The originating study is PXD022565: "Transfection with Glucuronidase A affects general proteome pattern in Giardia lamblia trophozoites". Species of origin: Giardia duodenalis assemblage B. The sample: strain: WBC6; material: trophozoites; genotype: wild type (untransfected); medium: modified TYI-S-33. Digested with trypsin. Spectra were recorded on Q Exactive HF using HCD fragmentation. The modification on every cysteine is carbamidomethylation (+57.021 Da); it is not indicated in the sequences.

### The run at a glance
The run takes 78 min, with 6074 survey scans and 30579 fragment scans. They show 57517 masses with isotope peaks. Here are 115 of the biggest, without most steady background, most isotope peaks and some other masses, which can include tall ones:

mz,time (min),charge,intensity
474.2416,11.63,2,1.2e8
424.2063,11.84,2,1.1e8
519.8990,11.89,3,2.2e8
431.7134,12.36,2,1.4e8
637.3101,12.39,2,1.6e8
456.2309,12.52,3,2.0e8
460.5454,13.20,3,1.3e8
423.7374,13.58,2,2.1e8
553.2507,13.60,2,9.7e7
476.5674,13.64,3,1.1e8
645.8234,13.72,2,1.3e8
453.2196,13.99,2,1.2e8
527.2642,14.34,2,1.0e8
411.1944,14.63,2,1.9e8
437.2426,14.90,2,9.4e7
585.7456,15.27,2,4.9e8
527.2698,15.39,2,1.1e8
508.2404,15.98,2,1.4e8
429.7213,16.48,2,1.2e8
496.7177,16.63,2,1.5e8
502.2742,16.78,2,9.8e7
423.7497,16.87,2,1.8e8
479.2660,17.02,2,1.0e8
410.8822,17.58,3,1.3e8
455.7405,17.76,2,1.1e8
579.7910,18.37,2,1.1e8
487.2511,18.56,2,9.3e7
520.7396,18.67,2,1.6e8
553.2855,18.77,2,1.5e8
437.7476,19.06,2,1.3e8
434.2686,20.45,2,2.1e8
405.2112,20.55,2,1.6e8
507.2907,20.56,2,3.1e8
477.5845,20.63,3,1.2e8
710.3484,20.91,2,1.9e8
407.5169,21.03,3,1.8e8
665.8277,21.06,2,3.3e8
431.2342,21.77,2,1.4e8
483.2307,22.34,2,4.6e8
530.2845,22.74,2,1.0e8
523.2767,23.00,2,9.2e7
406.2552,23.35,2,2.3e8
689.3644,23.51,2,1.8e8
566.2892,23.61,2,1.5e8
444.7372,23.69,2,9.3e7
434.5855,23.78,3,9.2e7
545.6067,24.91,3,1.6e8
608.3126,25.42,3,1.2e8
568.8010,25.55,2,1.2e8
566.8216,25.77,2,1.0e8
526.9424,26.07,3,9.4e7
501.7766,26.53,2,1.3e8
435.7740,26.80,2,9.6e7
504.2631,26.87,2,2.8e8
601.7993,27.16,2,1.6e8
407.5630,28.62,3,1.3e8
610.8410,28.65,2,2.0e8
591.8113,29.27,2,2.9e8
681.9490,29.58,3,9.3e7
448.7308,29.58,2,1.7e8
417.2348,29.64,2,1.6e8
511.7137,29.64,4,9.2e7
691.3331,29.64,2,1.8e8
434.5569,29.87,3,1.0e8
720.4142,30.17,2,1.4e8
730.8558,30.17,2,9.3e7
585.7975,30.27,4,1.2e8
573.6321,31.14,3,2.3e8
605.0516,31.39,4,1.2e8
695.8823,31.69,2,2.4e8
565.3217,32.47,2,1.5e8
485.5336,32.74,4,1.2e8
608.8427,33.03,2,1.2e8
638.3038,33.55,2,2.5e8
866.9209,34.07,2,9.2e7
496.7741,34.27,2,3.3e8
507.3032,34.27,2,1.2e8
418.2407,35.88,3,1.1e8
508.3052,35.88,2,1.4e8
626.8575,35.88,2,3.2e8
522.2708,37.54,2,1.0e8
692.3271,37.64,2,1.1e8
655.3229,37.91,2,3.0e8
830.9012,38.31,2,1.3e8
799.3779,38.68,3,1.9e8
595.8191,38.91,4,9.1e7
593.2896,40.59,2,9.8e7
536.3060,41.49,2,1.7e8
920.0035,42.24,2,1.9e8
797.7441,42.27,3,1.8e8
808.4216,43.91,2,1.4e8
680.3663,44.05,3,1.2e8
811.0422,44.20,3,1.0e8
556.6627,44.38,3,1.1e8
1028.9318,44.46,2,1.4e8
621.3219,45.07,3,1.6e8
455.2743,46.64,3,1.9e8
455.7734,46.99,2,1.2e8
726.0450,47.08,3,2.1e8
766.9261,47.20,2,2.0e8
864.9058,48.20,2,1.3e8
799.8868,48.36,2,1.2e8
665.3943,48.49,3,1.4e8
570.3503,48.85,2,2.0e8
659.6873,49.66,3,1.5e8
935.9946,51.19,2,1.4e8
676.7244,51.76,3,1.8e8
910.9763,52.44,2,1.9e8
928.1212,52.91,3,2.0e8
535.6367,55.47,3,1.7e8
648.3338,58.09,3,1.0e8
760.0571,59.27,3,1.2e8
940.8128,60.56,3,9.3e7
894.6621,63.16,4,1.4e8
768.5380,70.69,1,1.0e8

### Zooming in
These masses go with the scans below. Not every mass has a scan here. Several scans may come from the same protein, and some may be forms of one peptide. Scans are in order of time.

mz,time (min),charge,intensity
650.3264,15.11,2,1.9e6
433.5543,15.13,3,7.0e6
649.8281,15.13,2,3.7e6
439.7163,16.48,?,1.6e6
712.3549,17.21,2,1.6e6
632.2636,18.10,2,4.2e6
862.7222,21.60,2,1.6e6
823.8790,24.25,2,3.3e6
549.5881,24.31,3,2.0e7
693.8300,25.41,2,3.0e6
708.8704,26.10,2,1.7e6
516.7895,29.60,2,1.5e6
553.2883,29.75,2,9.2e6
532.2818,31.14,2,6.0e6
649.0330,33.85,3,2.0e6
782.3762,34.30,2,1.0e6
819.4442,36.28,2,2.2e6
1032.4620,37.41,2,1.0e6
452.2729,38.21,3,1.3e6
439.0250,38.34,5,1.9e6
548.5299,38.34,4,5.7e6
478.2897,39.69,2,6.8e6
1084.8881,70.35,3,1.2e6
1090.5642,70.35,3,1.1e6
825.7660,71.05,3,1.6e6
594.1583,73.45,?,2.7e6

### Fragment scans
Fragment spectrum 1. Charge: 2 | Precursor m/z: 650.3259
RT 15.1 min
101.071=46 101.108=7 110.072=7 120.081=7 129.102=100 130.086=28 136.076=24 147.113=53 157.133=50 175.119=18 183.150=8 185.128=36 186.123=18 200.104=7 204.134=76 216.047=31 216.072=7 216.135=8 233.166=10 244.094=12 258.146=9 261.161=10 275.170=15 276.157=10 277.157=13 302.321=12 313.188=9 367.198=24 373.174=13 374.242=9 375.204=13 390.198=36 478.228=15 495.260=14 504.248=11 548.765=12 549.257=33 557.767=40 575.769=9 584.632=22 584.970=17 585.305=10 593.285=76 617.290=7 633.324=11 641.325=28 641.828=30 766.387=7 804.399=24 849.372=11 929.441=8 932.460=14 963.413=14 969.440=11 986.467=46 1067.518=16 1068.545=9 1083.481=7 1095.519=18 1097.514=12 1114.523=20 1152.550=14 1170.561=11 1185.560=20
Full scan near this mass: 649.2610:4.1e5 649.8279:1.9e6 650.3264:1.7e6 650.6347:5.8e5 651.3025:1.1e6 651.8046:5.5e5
Match: IAQGYRDQYGK as its M+1 isotope (0.99)
Fragment matches: 101.071 = Imm-Q; 101.108 = Imm-K; 129.102 = y1-H2O; 130.086 = y1-NH3; 136.076 = Imm-Y; 147.113 = y1; 157.133 = a2; 185.128 = b2; 186.123 = y2-H2O; 200.104 = int AQ; 204.134 = y2; 244.094 = int DQ; 313.188 = b3; 367.198 = y3; 478.228 = y4-NH3; 495.260 = y4; 548.765 = y9-H2O^2+; 549.257 = y9-NH3^2+; 557.767 = y9^2+; 593.285 = y10^2+; 766.387 = y6; 804.399 = b7; 929.441 = y7; 932.460 = b8; 969.440 = y8-NH3; 986.467 = y8; 1095.519 = b9; 1114.523 = y9; 1152.550 = b10; 1185.560 = y10

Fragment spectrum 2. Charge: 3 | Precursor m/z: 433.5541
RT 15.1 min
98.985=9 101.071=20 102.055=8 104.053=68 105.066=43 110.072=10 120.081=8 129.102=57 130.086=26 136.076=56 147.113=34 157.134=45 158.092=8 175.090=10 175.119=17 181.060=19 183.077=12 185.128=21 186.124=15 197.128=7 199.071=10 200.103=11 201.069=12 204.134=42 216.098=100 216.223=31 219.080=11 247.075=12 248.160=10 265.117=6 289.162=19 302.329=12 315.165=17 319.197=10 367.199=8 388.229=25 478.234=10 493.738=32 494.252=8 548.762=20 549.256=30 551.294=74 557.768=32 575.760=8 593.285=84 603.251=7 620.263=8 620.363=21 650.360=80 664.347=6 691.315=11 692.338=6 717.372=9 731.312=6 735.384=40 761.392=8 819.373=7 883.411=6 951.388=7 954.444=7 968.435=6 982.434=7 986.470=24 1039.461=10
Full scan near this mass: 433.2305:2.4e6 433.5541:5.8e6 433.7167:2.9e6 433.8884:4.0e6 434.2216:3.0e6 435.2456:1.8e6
Match: IAQGYRDQYGK (0.99)
Fragment matches: 101.071 = Imm-Q; 129.102 = y1-H2O; 130.086 = y1-NH3; 136.076 = Imm-Y; 147.113 = y1; 157.134 = a2; 185.128 = b2; 186.124 = y2-H2O; 204.134 = y2; 367.199 = y3; 478.234 = y4-NH3; 493.738 = y8^2+; 548.762 = y9-H2O^2+; 549.256 = y9-NH3^2+; 557.768 = y9^2+; 593.285 = y10^2+; 986.470 = y8

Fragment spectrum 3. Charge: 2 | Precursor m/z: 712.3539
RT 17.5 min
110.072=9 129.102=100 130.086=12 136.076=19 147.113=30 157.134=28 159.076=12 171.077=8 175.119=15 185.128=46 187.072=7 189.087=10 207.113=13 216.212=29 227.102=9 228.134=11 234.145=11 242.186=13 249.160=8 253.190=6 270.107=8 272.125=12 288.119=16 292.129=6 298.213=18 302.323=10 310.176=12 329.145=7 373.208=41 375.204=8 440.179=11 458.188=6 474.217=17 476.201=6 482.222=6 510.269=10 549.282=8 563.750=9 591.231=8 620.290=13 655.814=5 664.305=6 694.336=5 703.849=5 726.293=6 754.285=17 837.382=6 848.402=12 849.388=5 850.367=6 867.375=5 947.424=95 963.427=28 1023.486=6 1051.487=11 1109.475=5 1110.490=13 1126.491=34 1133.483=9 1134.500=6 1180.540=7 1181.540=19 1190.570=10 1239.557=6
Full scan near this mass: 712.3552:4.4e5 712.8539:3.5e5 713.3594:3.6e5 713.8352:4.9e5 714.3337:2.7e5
Match: LAIYDSNHHPEK (0.99)
Fragment matches: 110.072 = Imm-H; 129.102 = y1-H2O; 130.086 = y1-NH3; 136.076 = Imm-Y; 147.113 = y1; 157.134 = a2; 185.128 = b2; 298.213 = b3; 373.208 = y3; 476.201 = int SNHH; 482.222 = y8^2+; 510.269 = y4; 563.750 = y9^2+; 620.290 = y10^2+; 655.814 = y11^2+; 848.402 = y7; 963.427 = y8; 1051.487 = b9; 1109.475 = y9-NH3; 1126.491 = y9

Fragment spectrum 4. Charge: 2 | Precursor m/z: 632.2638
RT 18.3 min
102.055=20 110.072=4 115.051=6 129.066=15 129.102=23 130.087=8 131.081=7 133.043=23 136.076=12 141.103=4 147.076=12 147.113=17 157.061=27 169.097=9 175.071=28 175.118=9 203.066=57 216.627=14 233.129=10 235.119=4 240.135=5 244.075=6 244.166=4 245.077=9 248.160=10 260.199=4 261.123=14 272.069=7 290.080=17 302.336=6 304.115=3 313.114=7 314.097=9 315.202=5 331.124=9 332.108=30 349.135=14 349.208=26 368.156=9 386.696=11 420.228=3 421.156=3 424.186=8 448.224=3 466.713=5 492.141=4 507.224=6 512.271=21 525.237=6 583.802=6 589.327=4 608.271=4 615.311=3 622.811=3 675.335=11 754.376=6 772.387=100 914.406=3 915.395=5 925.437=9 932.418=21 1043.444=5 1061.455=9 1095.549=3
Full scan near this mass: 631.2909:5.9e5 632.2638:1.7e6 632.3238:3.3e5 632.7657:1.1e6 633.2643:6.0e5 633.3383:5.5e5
Match: SDECPYYTTK (0.99)
Fragment matches: 102.055 = Imm-E; 129.102 = y1-H2O; 130.087 = y1-NH3; 133.043 = Imm-C(cam); 136.076 = Imm-Y; 147.113 = y1; 175.071 = a2; 203.066 = b2; 233.129 = int PY-CO; 245.077 = int DE; 248.160 = y2; 261.123 = int PY; 272.069 = int EC-H2O; 290.080 = int EC; 304.115 = a3; 314.097 = b3-H2O; 332.108 = b3; 349.208 = y3; 386.696 = y6^2+; 421.156 = int CPY; 424.186 = int PYY; 466.713 = y7^2+; 492.141 = b4; 512.271 = y4; 525.237 = int PYYT; 675.335 = y5; 754.376 = y6-H2O; 772.387 = y6; 914.406 = y7-H2O; 915.395 = y7-NH3; 932.418 = y7; 1043.444 = y8-H2O; 1061.455 = y8

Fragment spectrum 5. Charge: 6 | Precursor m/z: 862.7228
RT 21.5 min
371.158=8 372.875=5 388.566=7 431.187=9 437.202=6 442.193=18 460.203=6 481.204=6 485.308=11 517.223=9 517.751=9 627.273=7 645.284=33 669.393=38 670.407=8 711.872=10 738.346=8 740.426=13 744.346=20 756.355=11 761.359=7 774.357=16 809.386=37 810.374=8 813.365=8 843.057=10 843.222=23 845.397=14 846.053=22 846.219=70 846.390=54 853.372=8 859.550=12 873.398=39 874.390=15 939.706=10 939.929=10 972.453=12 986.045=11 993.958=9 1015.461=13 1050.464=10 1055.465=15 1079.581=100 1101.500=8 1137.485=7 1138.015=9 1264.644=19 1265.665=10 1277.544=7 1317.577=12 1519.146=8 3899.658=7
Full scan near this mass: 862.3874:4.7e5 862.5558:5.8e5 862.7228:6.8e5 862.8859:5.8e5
Match: no reliable match

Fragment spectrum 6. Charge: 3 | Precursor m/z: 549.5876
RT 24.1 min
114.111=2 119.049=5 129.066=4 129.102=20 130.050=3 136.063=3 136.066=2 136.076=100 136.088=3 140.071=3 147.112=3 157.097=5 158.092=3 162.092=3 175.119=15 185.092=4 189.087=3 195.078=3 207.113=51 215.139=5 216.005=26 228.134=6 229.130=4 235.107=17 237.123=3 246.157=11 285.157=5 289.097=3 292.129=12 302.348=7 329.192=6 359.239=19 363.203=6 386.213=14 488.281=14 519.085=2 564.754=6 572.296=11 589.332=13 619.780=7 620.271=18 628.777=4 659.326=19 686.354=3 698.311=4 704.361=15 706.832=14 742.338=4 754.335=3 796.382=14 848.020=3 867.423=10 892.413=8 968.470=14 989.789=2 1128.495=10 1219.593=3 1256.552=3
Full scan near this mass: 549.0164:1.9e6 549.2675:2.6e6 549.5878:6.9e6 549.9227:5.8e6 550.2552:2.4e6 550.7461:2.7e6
Match: YAGVQCTAHSWGPGR (0.99)
Fragment matches: 129.066 = int AG; 129.102 = int GV-CO; 136.076 = Imm-Y; 157.097 = int GV; 158.092 = y1-NH3; 175.119 = y1; 207.113 = a2; 228.134 = int VQ; 235.107 = b2; 285.157 = int GVQ; 289.097 = int QC; 292.129 = b3; 329.192 = y3; 386.213 = y4; 564.754 = y10^2+; 572.296 = y5; 619.780 = y11-H2O^2+; 620.271 = y11-NH3^2+; 628.777 = y11^2+; 659.326 = y6; 698.311 = y13-NH3^2+; 706.832 = y13^2+; 742.338 = y14^2+; 796.382 = y7; 867.423 = y8; 968.470 = y9; 1128.495 = y10; 1256.552 = y11
Probably mixed in: QTNSEKDKEIQGMDTELAR [z=4] - 246.157 = y2; 359.239 = y3; 488.281 = y4; 589.332 = y5; 892.413 = y8

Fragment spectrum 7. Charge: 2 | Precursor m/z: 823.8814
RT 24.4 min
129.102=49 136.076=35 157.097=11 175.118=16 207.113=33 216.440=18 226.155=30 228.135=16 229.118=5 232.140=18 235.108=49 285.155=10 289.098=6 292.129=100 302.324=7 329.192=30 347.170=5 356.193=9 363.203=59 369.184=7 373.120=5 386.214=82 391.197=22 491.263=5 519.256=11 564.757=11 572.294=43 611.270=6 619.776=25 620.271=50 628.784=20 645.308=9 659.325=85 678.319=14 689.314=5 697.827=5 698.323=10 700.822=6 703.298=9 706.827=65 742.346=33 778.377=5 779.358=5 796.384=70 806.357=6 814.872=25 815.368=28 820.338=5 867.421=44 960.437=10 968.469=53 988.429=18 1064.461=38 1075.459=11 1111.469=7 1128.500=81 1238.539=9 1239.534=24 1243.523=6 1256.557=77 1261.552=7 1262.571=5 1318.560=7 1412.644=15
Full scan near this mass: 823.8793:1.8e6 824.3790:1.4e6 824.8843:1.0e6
The same neutral mass as scan 6, in a different charge state and at about the same time. Recurring here: scan 6's y8, y9, y10, y10^2+, y11, y11^2+, y13^2+ and y14^2+.
Match: YAGVQCTAHSWGPGR (0.99)
Fragment matches: 129.102 = int GV-CO; 136.076 = Imm-Y; 157.097 = int GV; 175.118 = y1; 207.113 = a2; 228.135 = int VQ; 232.140 = y2; 235.108 = b2; 285.155 = int GVQ; 289.098 = int QC; 292.129 = b3; 329.192 = y3; 356.193 = int AGVQ; 363.203 = a4; 369.184 = y4-NH3; 386.214 = y4; 391.197 = b4; 491.263 = a5; 519.256 = b5; 564.757 = y10^2+; 572.294 = y5; 619.776 = y11-H2O^2+; 620.271 = y11-NH3^2+; 628.784 = y11^2+; 659.325 = y6; 678.319 = y12^2+; 697.827 = y13-H2O^2+; 706.827 = y13^2+; 742.346 = y14^2+; 778.377 = y7-H2O; 779.358 = y7-NH3; 796.384 = y7; 814.872 = precursor-H2O^2+; 815.368 = precursor-NH3^2+; 867.421 = y8; 960.437 = a9; 968.469 = y9; 988.429 = b9; 1075.459 = b10; 1111.469 = y10-NH3; 1128.500 = y10; 1238.539 = y11-H2O; 1239.534 = y11-NH3; 1243.523 = b11-H2O; 1256.557 = y11; 1318.560 = b12; 1412.644 = y13

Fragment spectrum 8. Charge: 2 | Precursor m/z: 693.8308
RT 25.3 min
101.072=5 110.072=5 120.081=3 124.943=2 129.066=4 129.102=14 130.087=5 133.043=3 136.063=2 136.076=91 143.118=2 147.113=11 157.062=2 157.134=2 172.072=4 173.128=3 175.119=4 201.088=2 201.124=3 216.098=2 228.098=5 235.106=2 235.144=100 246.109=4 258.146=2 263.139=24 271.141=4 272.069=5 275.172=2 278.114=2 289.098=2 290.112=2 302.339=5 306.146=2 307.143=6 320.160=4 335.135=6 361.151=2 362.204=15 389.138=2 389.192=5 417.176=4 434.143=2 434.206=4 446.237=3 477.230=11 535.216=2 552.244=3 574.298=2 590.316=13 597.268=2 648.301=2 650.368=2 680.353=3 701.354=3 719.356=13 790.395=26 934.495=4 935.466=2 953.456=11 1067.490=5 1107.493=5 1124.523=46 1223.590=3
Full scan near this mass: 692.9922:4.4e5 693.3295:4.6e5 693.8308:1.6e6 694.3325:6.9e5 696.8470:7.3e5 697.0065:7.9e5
Match: YVGNYAELDSQK (0.99)
Fragment matches: 101.072 = Imm-Q; 129.102 = y1-H2O; 130.087 = y1-NH3; 136.076 = Imm-Y; 147.113 = y1; 172.072 = int GN; 201.088 = int AE; 216.098 = int SQ; 235.106 = int YA; 235.144 = a2; 258.146 = y2-NH3; 263.139 = b2; 271.141 = int VGN; 275.172 = y2; 278.114 = int NY; 320.160 = b3; 335.135 = int GNY; 362.204 = y3; 417.176 = b4-NH3; 434.206 = b4; 477.230 = y4; 590.316 = y5; 597.268 = b5; 701.354 = y6-H2O; 719.356 = y6; 790.395 = y7; 953.456 = y8; 1107.493 = y10-NH3; 1124.523 = y10; 1223.590 = y11

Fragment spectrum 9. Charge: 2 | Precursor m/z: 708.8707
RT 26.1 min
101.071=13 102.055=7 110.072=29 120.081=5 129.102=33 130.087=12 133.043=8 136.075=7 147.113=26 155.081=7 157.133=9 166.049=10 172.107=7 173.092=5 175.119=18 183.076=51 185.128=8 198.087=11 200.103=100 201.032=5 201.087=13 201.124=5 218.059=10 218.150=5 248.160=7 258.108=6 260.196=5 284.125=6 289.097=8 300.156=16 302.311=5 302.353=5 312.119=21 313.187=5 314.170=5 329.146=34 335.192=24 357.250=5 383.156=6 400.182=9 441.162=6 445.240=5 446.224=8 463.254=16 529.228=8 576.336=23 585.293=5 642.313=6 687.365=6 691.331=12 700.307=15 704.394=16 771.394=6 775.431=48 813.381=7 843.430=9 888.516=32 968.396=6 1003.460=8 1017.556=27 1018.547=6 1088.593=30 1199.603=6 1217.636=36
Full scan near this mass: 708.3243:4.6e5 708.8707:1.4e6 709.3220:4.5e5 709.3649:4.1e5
Match: AQEAELAQLQSTK (0.99)
Fragment matches: 101.071 = Imm-Q; 102.055 = Imm-E; 129.102 = y1-H2O; 130.087 = y1-NH3; 147.113 = y1; 157.133 = int LA-CO; 172.107 = a2; 173.092 = int EA-CO; 183.076 = b2-NH3; 185.128 = int LA; 200.103 = b2; 201.087 = int EA; 248.160 = y2; 258.108 = int QE; 312.119 = b3-NH3; 313.187 = int LAQ; 314.170 = int AEL; 329.146 = b3; 335.192 = y3; 383.156 = b4-NH3; 400.182 = b4; 445.240 = y4-H2O; 446.224 = y4-NH3; 463.254 = y4; 529.228 = b5; 576.336 = y5; 642.313 = b6; 687.365 = y6-NH3; 704.394 = y6; 775.431 = y7; 888.516 = y8; 1017.556 = y9; 1088.593 = y10; 1217.636 = y11

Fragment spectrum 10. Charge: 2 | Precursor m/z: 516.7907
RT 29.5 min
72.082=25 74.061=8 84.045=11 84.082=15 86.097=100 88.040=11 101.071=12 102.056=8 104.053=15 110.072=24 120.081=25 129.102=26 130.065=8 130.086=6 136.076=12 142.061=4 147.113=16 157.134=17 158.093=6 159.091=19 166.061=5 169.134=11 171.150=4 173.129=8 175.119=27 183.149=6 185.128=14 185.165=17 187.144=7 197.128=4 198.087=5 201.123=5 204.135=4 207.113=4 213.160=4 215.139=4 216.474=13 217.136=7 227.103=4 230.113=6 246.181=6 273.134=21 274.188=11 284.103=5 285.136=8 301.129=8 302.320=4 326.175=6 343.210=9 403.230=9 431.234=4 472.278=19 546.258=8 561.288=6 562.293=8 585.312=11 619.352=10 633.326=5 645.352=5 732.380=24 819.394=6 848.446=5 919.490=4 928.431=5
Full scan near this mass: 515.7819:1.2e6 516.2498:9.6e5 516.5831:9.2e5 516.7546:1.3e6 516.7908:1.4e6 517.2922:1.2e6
Match: LATQFPEVK (0.99)
Fragment matches: 72.082 = Imm-V; 74.061 = Imm-T; 84.045 = Imm-E-H2O; 84.082 = Imm-K-NH3; 86.097 = Imm-L/I; 101.071 = Imm-Q; 102.056 = Imm-E; 120.081 = Imm-F; 129.102 = y1-H2O; 130.086 = y1-NH3; 147.113 = y1; 157.134 = a2; 185.128 = b2; 246.181 = y2; 472.278 = y4; 619.352 = y5; 848.446 = y7; 919.490 = y8

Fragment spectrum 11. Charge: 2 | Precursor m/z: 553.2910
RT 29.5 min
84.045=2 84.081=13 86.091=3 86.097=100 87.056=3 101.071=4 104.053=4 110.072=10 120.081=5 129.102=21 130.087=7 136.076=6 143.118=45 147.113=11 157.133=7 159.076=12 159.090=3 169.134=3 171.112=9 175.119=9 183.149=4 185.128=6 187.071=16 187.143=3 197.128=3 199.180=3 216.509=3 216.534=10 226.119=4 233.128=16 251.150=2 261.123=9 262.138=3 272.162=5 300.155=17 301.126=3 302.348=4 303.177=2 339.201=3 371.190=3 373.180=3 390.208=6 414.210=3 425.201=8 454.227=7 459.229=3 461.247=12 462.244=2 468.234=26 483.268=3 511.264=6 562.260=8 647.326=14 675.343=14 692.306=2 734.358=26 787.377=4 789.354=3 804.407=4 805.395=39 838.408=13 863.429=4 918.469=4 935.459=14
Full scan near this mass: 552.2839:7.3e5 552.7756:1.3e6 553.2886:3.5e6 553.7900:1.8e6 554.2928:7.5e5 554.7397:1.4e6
Match: GIPYLHYDK (0.90)
Fragment matches: 84.081 = Imm-K-NH3; 86.097 = Imm-L/I; 110.072 = Imm-H; 129.102 = y1-H2O; 130.087 = y1-NH3; 136.076 = Imm-Y; 143.118 = a2; 147.113 = y1; 171.112 = b2; 233.128 = int PY-CO; 251.150 = int LH; 261.123 = int PY; 262.138 = y2; 301.126 = int HY; 414.210 = int YLH; 425.201 = y3; 459.229 = y7-H2O^2+; 468.234 = y7^2+; 511.264 = int PYLH; 562.260 = y4; 675.343 = y5; 789.354 = int PYLHYD; 838.408 = y6; 935.459 = y7
Probably mixed in: DAIASWASQR [z=2] - 175.119 = y1; 187.071 = b2; 300.155 = b3; 303.177 = y2; 371.190 = b4; 390.208 = y3; 461.247 = y4; 647.326 = y5; 734.358 = y6; 805.395 = y7; 918.469 = y8

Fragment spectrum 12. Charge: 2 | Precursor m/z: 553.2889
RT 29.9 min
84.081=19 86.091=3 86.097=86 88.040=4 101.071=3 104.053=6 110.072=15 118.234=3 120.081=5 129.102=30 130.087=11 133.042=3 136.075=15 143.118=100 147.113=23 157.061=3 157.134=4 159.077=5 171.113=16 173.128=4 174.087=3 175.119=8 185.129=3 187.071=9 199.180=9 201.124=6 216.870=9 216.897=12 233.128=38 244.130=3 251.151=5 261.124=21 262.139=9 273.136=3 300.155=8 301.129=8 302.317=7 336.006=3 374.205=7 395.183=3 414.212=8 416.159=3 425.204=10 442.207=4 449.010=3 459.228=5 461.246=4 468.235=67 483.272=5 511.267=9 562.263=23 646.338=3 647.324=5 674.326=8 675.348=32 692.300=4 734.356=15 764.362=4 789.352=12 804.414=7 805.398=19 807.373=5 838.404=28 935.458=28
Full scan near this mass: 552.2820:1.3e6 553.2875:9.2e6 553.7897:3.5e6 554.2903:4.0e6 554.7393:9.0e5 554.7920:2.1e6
Same precursor as scan 11 and at about the same time. The peaks in common include that scan's y1, y2, y3, y4, y5, y6, y7 and y7^2+.
Match: GIPYLHYDK (0.99)
Fragment matches: 84.081 = Imm-K-NH3; 86.097 = Imm-L/I; 88.040 = Imm-D; 110.072 = Imm-H; 129.102 = y1-H2O; 130.087 = y1-NH3; 136.075 = Imm-Y; 143.118 = a2; 147.113 = y1; 171.113 = b2; 233.128 = int PY-CO; 244.130 = y2-H2O; 251.151 = int LH; 261.124 = int PY; 262.139 = y2; 273.136 = int HY-CO; 301.129 = int HY; 374.205 = int IPY; 414.212 = int YLH; 416.159 = int HYD; 425.204 = y3; 459.228 = y7-H2O^2+; 468.235 = y7^2+; 511.267 = int PYLH; 562.263 = y4; 674.326 = int PYLHY; 675.348 = y5; 789.352 = int PYLHYD; 838.404 = y6; 935.458 = y7
Probably mixed in: DAIASWASQR [z=2] - 175.119 = y1; 187.071 = b2; 300.155 = b3; 461.246 = y4; 647.324 = y5; 734.356 = y6; 805.398 = y7

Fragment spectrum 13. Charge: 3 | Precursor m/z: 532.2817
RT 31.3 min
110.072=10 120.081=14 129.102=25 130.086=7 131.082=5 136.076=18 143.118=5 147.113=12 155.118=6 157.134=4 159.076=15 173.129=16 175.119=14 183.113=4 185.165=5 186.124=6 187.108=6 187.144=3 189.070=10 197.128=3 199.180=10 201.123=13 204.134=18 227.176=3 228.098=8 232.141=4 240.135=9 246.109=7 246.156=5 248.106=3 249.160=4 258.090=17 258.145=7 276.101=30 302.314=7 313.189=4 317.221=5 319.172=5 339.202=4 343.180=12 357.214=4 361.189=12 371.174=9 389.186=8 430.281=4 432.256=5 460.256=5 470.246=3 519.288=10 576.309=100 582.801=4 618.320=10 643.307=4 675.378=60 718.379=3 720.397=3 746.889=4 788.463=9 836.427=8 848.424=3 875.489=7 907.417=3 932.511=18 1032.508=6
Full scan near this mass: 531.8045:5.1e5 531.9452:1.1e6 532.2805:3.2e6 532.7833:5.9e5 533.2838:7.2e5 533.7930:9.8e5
Match: TGSIAGGGRYDELLGK as its M+1 isotope (0.99)
Fragment matches: 129.102 = y1-H2O; 130.086 = y1-NH3; 131.082 = a2; 136.076 = Imm-Y; 147.113 = y1; 159.076 = b2; 186.124 = y2-H2O; 187.108 = y2-NH3; 204.134 = y2; 228.098 = b3-H2O; 246.109 = b3; 317.221 = y3; 582.801 = y11^2+; 618.320 = y12^2+; 718.379 = y14^2+; 746.889 = y15^2+

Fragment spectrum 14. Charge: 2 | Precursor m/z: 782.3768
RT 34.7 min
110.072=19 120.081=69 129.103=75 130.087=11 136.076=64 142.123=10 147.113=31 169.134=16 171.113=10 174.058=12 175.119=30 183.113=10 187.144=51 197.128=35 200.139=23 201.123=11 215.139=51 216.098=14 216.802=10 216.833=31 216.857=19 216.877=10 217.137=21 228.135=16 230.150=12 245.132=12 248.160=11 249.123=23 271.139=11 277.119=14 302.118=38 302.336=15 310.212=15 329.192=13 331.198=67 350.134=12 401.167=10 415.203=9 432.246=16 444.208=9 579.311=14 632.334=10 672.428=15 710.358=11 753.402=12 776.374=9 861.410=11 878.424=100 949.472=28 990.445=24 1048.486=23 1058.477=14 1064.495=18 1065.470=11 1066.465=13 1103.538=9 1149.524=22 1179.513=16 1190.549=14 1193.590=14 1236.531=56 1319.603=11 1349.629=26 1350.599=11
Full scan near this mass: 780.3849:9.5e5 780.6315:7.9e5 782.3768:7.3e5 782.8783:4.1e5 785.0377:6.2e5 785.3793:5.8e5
Match: LTLGDDAPSDFTPSK (0.99)
Fragment matches: 120.081 = Imm-F; 129.103 = y1-H2O; 130.087 = y1-NH3; 147.113 = y1; 171.113 = int LG; 187.144 = a2; 197.128 = b2-H2O; 215.139 = b2; 249.123 = int FT; 310.212 = b3-H2O; 331.198 = y3; 350.134 = int SDF; 401.167 = int LGDD; 432.246 = y4; 579.311 = y5; 861.410 = y8-NH3; 878.424 = y8; 949.472 = y9; 1064.495 = y10; 1179.513 = y11; 1236.531 = y12; 1349.629 = y13

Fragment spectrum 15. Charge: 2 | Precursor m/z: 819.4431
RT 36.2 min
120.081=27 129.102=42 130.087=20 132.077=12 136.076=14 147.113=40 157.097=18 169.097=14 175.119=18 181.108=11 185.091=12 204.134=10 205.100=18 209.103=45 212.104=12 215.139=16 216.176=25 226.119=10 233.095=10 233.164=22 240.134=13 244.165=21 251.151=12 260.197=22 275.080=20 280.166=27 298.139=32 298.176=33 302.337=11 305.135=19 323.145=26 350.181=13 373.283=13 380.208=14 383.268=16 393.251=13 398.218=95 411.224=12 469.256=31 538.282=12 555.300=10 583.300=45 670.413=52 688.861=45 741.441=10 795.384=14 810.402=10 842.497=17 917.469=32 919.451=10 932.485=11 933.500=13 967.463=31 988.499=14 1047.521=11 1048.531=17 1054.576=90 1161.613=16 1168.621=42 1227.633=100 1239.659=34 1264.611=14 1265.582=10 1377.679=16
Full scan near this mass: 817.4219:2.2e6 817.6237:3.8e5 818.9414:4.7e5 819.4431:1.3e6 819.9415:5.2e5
Match: FLHANPDTAPAELLK as its M+1 isotope (0.90)
Fragment matches: 120.081 = Imm-F; 129.102 = y1-H2O; 130.087 = y1-NH3; 147.113 = y1; 169.097 = int AP; 181.108 = int HA-CO; 209.103 = int HA; 212.104 = int NP; 233.164 = a2; 240.134 = int APA; 251.151 = int LH; 260.197 = y2; 298.139 = int PAE; 323.145 = int HAN; 373.283 = y3; 380.208 = b3-H2O; 398.218 = b3; 411.224 = int PAEL; 469.256 = b4; 555.300 = a5; 583.300 = b5; 670.413 = y6; 688.861 = y13^2+; 795.384 = b7; 842.497 = y8; 967.463 = b9; 1054.576 = y10; 1168.621 = y11; 1239.659 = y12; 1377.679 = b13

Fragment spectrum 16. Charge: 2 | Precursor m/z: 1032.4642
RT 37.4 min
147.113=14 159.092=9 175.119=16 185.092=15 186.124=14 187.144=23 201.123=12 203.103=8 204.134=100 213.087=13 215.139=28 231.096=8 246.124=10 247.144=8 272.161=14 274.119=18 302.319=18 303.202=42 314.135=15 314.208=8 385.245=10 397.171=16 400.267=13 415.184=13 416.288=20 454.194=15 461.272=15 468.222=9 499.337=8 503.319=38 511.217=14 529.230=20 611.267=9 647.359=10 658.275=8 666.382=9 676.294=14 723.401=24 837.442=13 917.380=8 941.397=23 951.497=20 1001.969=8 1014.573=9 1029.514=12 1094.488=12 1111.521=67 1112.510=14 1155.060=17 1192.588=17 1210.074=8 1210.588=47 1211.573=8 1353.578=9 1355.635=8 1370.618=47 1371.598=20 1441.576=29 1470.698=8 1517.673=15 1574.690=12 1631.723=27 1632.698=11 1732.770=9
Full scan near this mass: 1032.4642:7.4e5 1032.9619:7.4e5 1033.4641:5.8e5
Match: ETTTGGFCVCNNGYSLVGK (0.99)
Fragment matches: 147.113 = y1; 186.124 = y2-H2O; 201.123 = int SL; 203.103 = a2; 204.134 = y2; 213.087 = b2-H2O; 231.096 = b2; 303.202 = y3; 314.135 = b3-H2O; 415.184 = b4-H2O; 416.288 = y4; 503.319 = y5; 529.230 = b6-H2O; 666.382 = y6; 676.294 = b7-H2O; 723.401 = y7; 837.442 = y8; 951.497 = y9; 1094.488 = y10-NH3; 1111.521 = y10; 1192.588 = y11-H2O; 1210.588 = y11; 1353.578 = y12-NH3; 1370.618 = y12; 1517.673 = y13; 1574.690 = y14; 1631.723 = y15; 1732.770 = y16

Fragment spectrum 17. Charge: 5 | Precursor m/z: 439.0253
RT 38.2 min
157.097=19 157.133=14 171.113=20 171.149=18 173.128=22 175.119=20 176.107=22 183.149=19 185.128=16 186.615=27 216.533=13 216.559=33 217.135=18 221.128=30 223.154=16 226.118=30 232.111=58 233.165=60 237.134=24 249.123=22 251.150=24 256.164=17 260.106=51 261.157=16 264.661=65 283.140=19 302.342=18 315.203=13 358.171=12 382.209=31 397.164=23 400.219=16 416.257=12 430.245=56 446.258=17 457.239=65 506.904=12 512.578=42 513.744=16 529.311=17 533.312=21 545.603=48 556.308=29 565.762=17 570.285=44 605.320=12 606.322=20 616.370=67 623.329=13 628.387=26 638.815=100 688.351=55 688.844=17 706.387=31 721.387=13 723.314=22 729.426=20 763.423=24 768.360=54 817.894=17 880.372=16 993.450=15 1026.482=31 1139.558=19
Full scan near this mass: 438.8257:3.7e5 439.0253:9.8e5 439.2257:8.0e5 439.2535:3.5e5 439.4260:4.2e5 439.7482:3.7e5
Match: GDKVGVVCVHLFRPFCGDK as its M+1 isotope (0.99)
Fragment matches: 256.164 = int VGV; 283.140 = b3-H2O; 382.209 = b4-H2O; 397.164 = int CVH; 400.219 = b4; 457.239 = b5; 512.578 = y12^3+; 513.744 = y8^2+; 545.603 = y13^3+; 556.308 = b6; 570.285 = y9^2+; 638.815 = y10^2+; 688.351 = y11^2+; 723.314 = y6; 768.360 = y12^2+; 817.894 = y13^2+; 1026.482 = y8; 1139.558 = y9

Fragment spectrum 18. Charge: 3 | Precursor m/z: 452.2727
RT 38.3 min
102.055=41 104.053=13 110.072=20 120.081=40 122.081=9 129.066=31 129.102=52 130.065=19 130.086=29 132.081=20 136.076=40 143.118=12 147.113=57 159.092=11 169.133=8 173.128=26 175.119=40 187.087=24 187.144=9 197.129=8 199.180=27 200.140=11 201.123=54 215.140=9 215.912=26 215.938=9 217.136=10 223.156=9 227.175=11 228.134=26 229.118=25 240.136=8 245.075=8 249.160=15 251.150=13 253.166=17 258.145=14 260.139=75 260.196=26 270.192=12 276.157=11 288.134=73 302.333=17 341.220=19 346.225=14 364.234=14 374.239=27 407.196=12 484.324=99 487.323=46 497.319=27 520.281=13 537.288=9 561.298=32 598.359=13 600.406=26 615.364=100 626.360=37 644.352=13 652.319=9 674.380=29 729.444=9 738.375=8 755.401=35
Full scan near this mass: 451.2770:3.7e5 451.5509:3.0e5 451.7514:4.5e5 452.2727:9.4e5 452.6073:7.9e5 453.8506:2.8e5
Match: LRLNEEIINLK (0.99)
Fragment matches: 102.055 = Imm-E; 129.102 = y1-H2O; 130.086 = y1-NH3; 147.113 = y1; 249.160 = b4^2+; 253.166 = b2-NH3; 260.196 = y2; 270.192 = b2; 341.220 = int IIN; 374.239 = y3; 487.323 = y4; 497.319 = b4; 600.406 = y5; 626.360 = b5; 729.444 = y6; 738.375 = b6-NH3; 755.401 = b6

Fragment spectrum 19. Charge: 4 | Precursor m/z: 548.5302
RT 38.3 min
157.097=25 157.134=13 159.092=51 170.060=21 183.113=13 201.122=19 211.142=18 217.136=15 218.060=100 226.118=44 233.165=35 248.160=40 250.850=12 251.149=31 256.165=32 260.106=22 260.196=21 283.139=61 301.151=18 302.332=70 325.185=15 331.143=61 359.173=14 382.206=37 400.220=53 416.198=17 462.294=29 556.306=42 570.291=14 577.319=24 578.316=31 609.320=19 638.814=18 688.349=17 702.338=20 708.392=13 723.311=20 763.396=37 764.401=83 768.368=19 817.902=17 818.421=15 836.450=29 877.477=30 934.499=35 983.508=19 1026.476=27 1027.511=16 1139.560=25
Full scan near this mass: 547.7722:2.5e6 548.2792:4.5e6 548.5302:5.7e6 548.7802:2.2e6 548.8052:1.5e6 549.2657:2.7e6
Match: GDKVGVVCVHLFRPFCGDK as its M+1 isotope (0.99)
Fragment matches: 256.165 = int VGV; 283.139 = b3-H2O; 301.151 = b3; 359.173 = int VVC; 382.206 = b4-H2O; 400.220 = b4; 416.198 = int GVVC; 556.306 = b6; 570.291 = y9^2+; 638.814 = y10^2+; 688.349 = y11^2+; 723.311 = y6; 768.368 = y12^2+; 817.902 = y13^2+; 1026.476 = y8; 1139.560 = y9

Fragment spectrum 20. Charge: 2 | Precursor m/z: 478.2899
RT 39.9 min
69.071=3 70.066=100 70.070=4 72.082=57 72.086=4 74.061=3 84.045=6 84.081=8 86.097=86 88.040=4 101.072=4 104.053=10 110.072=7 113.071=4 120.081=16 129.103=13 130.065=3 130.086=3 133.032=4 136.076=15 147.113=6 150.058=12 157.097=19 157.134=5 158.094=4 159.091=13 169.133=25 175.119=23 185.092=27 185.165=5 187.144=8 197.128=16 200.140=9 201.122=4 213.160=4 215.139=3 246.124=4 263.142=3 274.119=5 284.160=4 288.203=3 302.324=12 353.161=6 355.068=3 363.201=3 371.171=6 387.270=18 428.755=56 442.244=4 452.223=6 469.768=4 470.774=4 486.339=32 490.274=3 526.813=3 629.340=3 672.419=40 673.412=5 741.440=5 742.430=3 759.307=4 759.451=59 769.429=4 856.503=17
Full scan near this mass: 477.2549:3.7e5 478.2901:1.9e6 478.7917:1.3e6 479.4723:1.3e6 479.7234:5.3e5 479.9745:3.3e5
Match: VPSWVVLR (0.99)
Fragment matches: 70.066 = Imm-P; 72.082 = Imm-V; 86.097 = Imm-L/I; 157.097 = int PS-CO; 158.094 = y1-NH3; 159.091 = Imm-W; 169.133 = a2; 175.119 = y1; 185.092 = int PS; 185.165 = int VL-CO; 197.128 = b2; 213.160 = int VL; 246.124 = int SW-CO; 274.119 = int SW; 284.160 = b3; 288.203 = y2; 353.161 = int PSW-H2O; 371.171 = int PSW; 387.270 = y3; 428.755 = y7^2+; 486.339 = y4; 672.419 = y5; 741.440 = y6-H2O; 742.430 = y6-NH3; 759.451 = y6; 856.503 = y7

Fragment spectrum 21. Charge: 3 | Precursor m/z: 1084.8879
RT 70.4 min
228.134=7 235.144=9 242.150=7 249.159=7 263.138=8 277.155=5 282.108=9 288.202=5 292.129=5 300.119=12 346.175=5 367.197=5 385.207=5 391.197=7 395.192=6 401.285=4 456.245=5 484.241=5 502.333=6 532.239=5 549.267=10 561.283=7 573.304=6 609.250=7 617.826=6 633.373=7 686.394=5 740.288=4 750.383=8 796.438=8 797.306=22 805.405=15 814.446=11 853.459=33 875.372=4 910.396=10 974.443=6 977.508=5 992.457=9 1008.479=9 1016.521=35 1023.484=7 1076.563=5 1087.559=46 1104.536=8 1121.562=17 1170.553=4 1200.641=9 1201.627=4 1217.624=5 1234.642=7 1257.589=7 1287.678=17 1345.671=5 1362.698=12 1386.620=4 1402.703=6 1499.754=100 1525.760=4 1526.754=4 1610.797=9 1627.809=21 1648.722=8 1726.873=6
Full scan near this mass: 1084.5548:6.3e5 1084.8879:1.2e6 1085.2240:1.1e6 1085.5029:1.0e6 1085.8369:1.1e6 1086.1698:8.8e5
Match: IYSANPFTNLLQYVQPDSIAYGYMTLLR as its M+1 isotope (0.99)
Fragment matches: 228.134 = int NL; 235.144 = int YV-CO; 242.150 = int LQ; 249.159 = a2; 263.138 = int YV; 277.155 = b2; 282.108 = int PDS-H2O; 288.202 = y2; 292.129 = int QY; 300.119 = int PDS; 346.175 = b3-H2O; 391.197 = int QYV; 401.285 = y3; 484.241 = int PDSIA; 502.333 = y4; 532.239 = b5-NH3; 549.267 = b5; 573.304 = int PFTNL; 633.373 = y5; 750.383 = y13^2+; 796.438 = y6; 805.405 = y14-H2O^2+; 853.459 = y7; 1008.479 = b9; 1016.521 = y8; 1087.559 = y9; 1104.536 = b10-NH3; 1121.562 = b10; 1200.641 = y10; 1217.624 = b11-NH3; 1234.642 = b11; 1287.678 = y11; 1345.671 = b12-NH3; 1362.698 = b12; 1402.703 = y12; 1499.754 = y13; 1525.760 = b13; 1526.754 = b13 isotope; 1610.797 = y14-NH3; 1627.809 = y14; 1726.873 = y15

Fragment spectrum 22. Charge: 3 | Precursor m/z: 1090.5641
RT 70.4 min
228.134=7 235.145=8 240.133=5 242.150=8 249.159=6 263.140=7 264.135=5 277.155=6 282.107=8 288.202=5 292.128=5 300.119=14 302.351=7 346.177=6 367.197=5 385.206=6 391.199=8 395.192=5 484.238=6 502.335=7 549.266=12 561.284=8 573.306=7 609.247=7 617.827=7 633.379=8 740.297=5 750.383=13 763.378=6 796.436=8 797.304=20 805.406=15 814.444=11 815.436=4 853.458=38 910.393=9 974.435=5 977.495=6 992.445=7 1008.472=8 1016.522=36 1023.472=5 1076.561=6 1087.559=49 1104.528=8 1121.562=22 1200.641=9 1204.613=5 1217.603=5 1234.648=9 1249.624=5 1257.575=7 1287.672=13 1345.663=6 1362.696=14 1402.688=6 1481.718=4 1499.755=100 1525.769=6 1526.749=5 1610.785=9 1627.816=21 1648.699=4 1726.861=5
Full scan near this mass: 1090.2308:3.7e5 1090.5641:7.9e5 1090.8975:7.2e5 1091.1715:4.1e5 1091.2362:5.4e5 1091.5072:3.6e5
Match: IYSANPFTNLLQYVQP[Oxidation]DSIAYGYMTLLR as its M+2 isotope (0.85)
Fragment matches: 228.134 = int NL; 235.145 = int YV-CO; 242.150 = int LQ; 249.159 = a2; 263.140 = int YV; 264.135 = int QY-CO; 277.155 = b2; 288.202 = y2; 292.128 = int QY; 346.177 = b3-H2O; 391.199 = int QYV; 502.335 = y4; 549.266 = b5; 573.306 = int PFTNL; 633.379 = y5; 796.436 = y6; 853.458 = y7; 1008.472 = b9; 1016.522 = y8; 1087.559 = y9; 1104.528 = b10-NH3; 1121.562 = b10; 1200.641 = y10; 1234.648 = b11; 1287.672 = y11; 1345.663 = b12-NH3; 1362.696 = b12; 1402.688 = y12; 1525.769 = b13

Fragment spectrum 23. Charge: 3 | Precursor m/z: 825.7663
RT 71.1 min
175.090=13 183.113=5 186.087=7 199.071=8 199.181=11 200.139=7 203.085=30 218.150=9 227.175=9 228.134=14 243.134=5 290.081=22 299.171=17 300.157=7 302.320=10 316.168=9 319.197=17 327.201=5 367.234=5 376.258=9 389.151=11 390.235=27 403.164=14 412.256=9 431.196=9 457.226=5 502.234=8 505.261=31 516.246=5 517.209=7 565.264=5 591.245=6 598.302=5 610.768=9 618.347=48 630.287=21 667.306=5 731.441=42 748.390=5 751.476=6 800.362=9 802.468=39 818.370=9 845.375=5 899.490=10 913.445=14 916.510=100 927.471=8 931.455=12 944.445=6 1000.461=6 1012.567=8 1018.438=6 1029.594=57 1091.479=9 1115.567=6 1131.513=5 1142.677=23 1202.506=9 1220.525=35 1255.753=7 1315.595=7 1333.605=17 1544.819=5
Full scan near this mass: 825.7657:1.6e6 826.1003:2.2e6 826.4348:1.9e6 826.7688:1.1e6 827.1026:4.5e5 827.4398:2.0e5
Match: MAIDAQTSLCELLINAILDATAK (0.99)
Fragment matches: 175.090 = a2; 186.087 = int NA; 199.181 = int LL-CO; 200.139 = y2-H2O; 203.085 = b2; 218.150 = y2; 227.175 = int LL; 228.134 = int IN; 243.134 = int EL; 290.081 = int CE; 299.171 = int INA; 300.157 = int AID; 316.168 = b3; 319.197 = y3; 390.235 = y4; 403.164 = int LCE; 412.256 = int LINA; 431.196 = b4; 502.234 = b5; 505.261 = y5; 516.246 = int LCEL; 618.347 = y6; 630.287 = b6; 800.362 = b8-H2O; 802.468 = y8; 818.370 = b8; 899.490 = y9-NH3; 913.445 = b9-H2O; 916.510 = y9; 931.455 = b9; 1012.567 = y10-NH3; 1029.594 = y10; 1091.479 = b10; 1142.677 = y11; 1202.506 = b11-H2O; 1220.525 = b11; 1255.753 = y12; 1315.595 = b12-H2O; 1333.605 = b12; 1544.819 = y14

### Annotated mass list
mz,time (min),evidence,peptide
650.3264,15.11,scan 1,IAQGYRDQYGK as its M+1 isotope
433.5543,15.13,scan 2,IAQGYRDQYGK
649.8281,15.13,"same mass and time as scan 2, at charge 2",IAQGYRDQYGK
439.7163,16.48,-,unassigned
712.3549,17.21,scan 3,LAIYDSNHHPEK
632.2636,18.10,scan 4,SDECPYYTTK
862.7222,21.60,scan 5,unassigned
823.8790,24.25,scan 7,YAGVQCTAHSWGPGR
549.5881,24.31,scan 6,YAGVQCTAHSWGPGR
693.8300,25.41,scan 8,YVGNYAELDSQK
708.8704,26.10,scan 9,AQEAELAQLQSTK
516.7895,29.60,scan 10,LATQFPEVK
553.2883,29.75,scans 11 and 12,GIPYLHYDK
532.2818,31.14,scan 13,TGSIAGGGRYDELLGK as its M+1 isotope
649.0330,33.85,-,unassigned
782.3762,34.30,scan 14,LTLGDDAPSDFTPSK
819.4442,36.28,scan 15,FLHANPDTAPAELLK as its M+1 isotope
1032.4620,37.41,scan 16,ETTTGGFCVCNNGYSLVGK
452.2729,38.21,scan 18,LRLNEEIINLK
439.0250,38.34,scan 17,GDKVGVVCVHLFRPFCGDK as its M+1 isotope
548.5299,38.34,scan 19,GDKVGVVCVHLFRPFCGDK as its M+1 isotope
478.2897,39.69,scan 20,VPSWVVLR
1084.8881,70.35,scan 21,IYSANPFTNLLQYVQPDSIAYGYMTLLR as its M+1 isotope
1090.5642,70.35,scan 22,IYSANPFTNLLQYVQP[Oxidation]DSIAYGYMTLLR as its M+2 isotope
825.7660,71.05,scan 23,MAIDAQTSLCELLINAILDATAK
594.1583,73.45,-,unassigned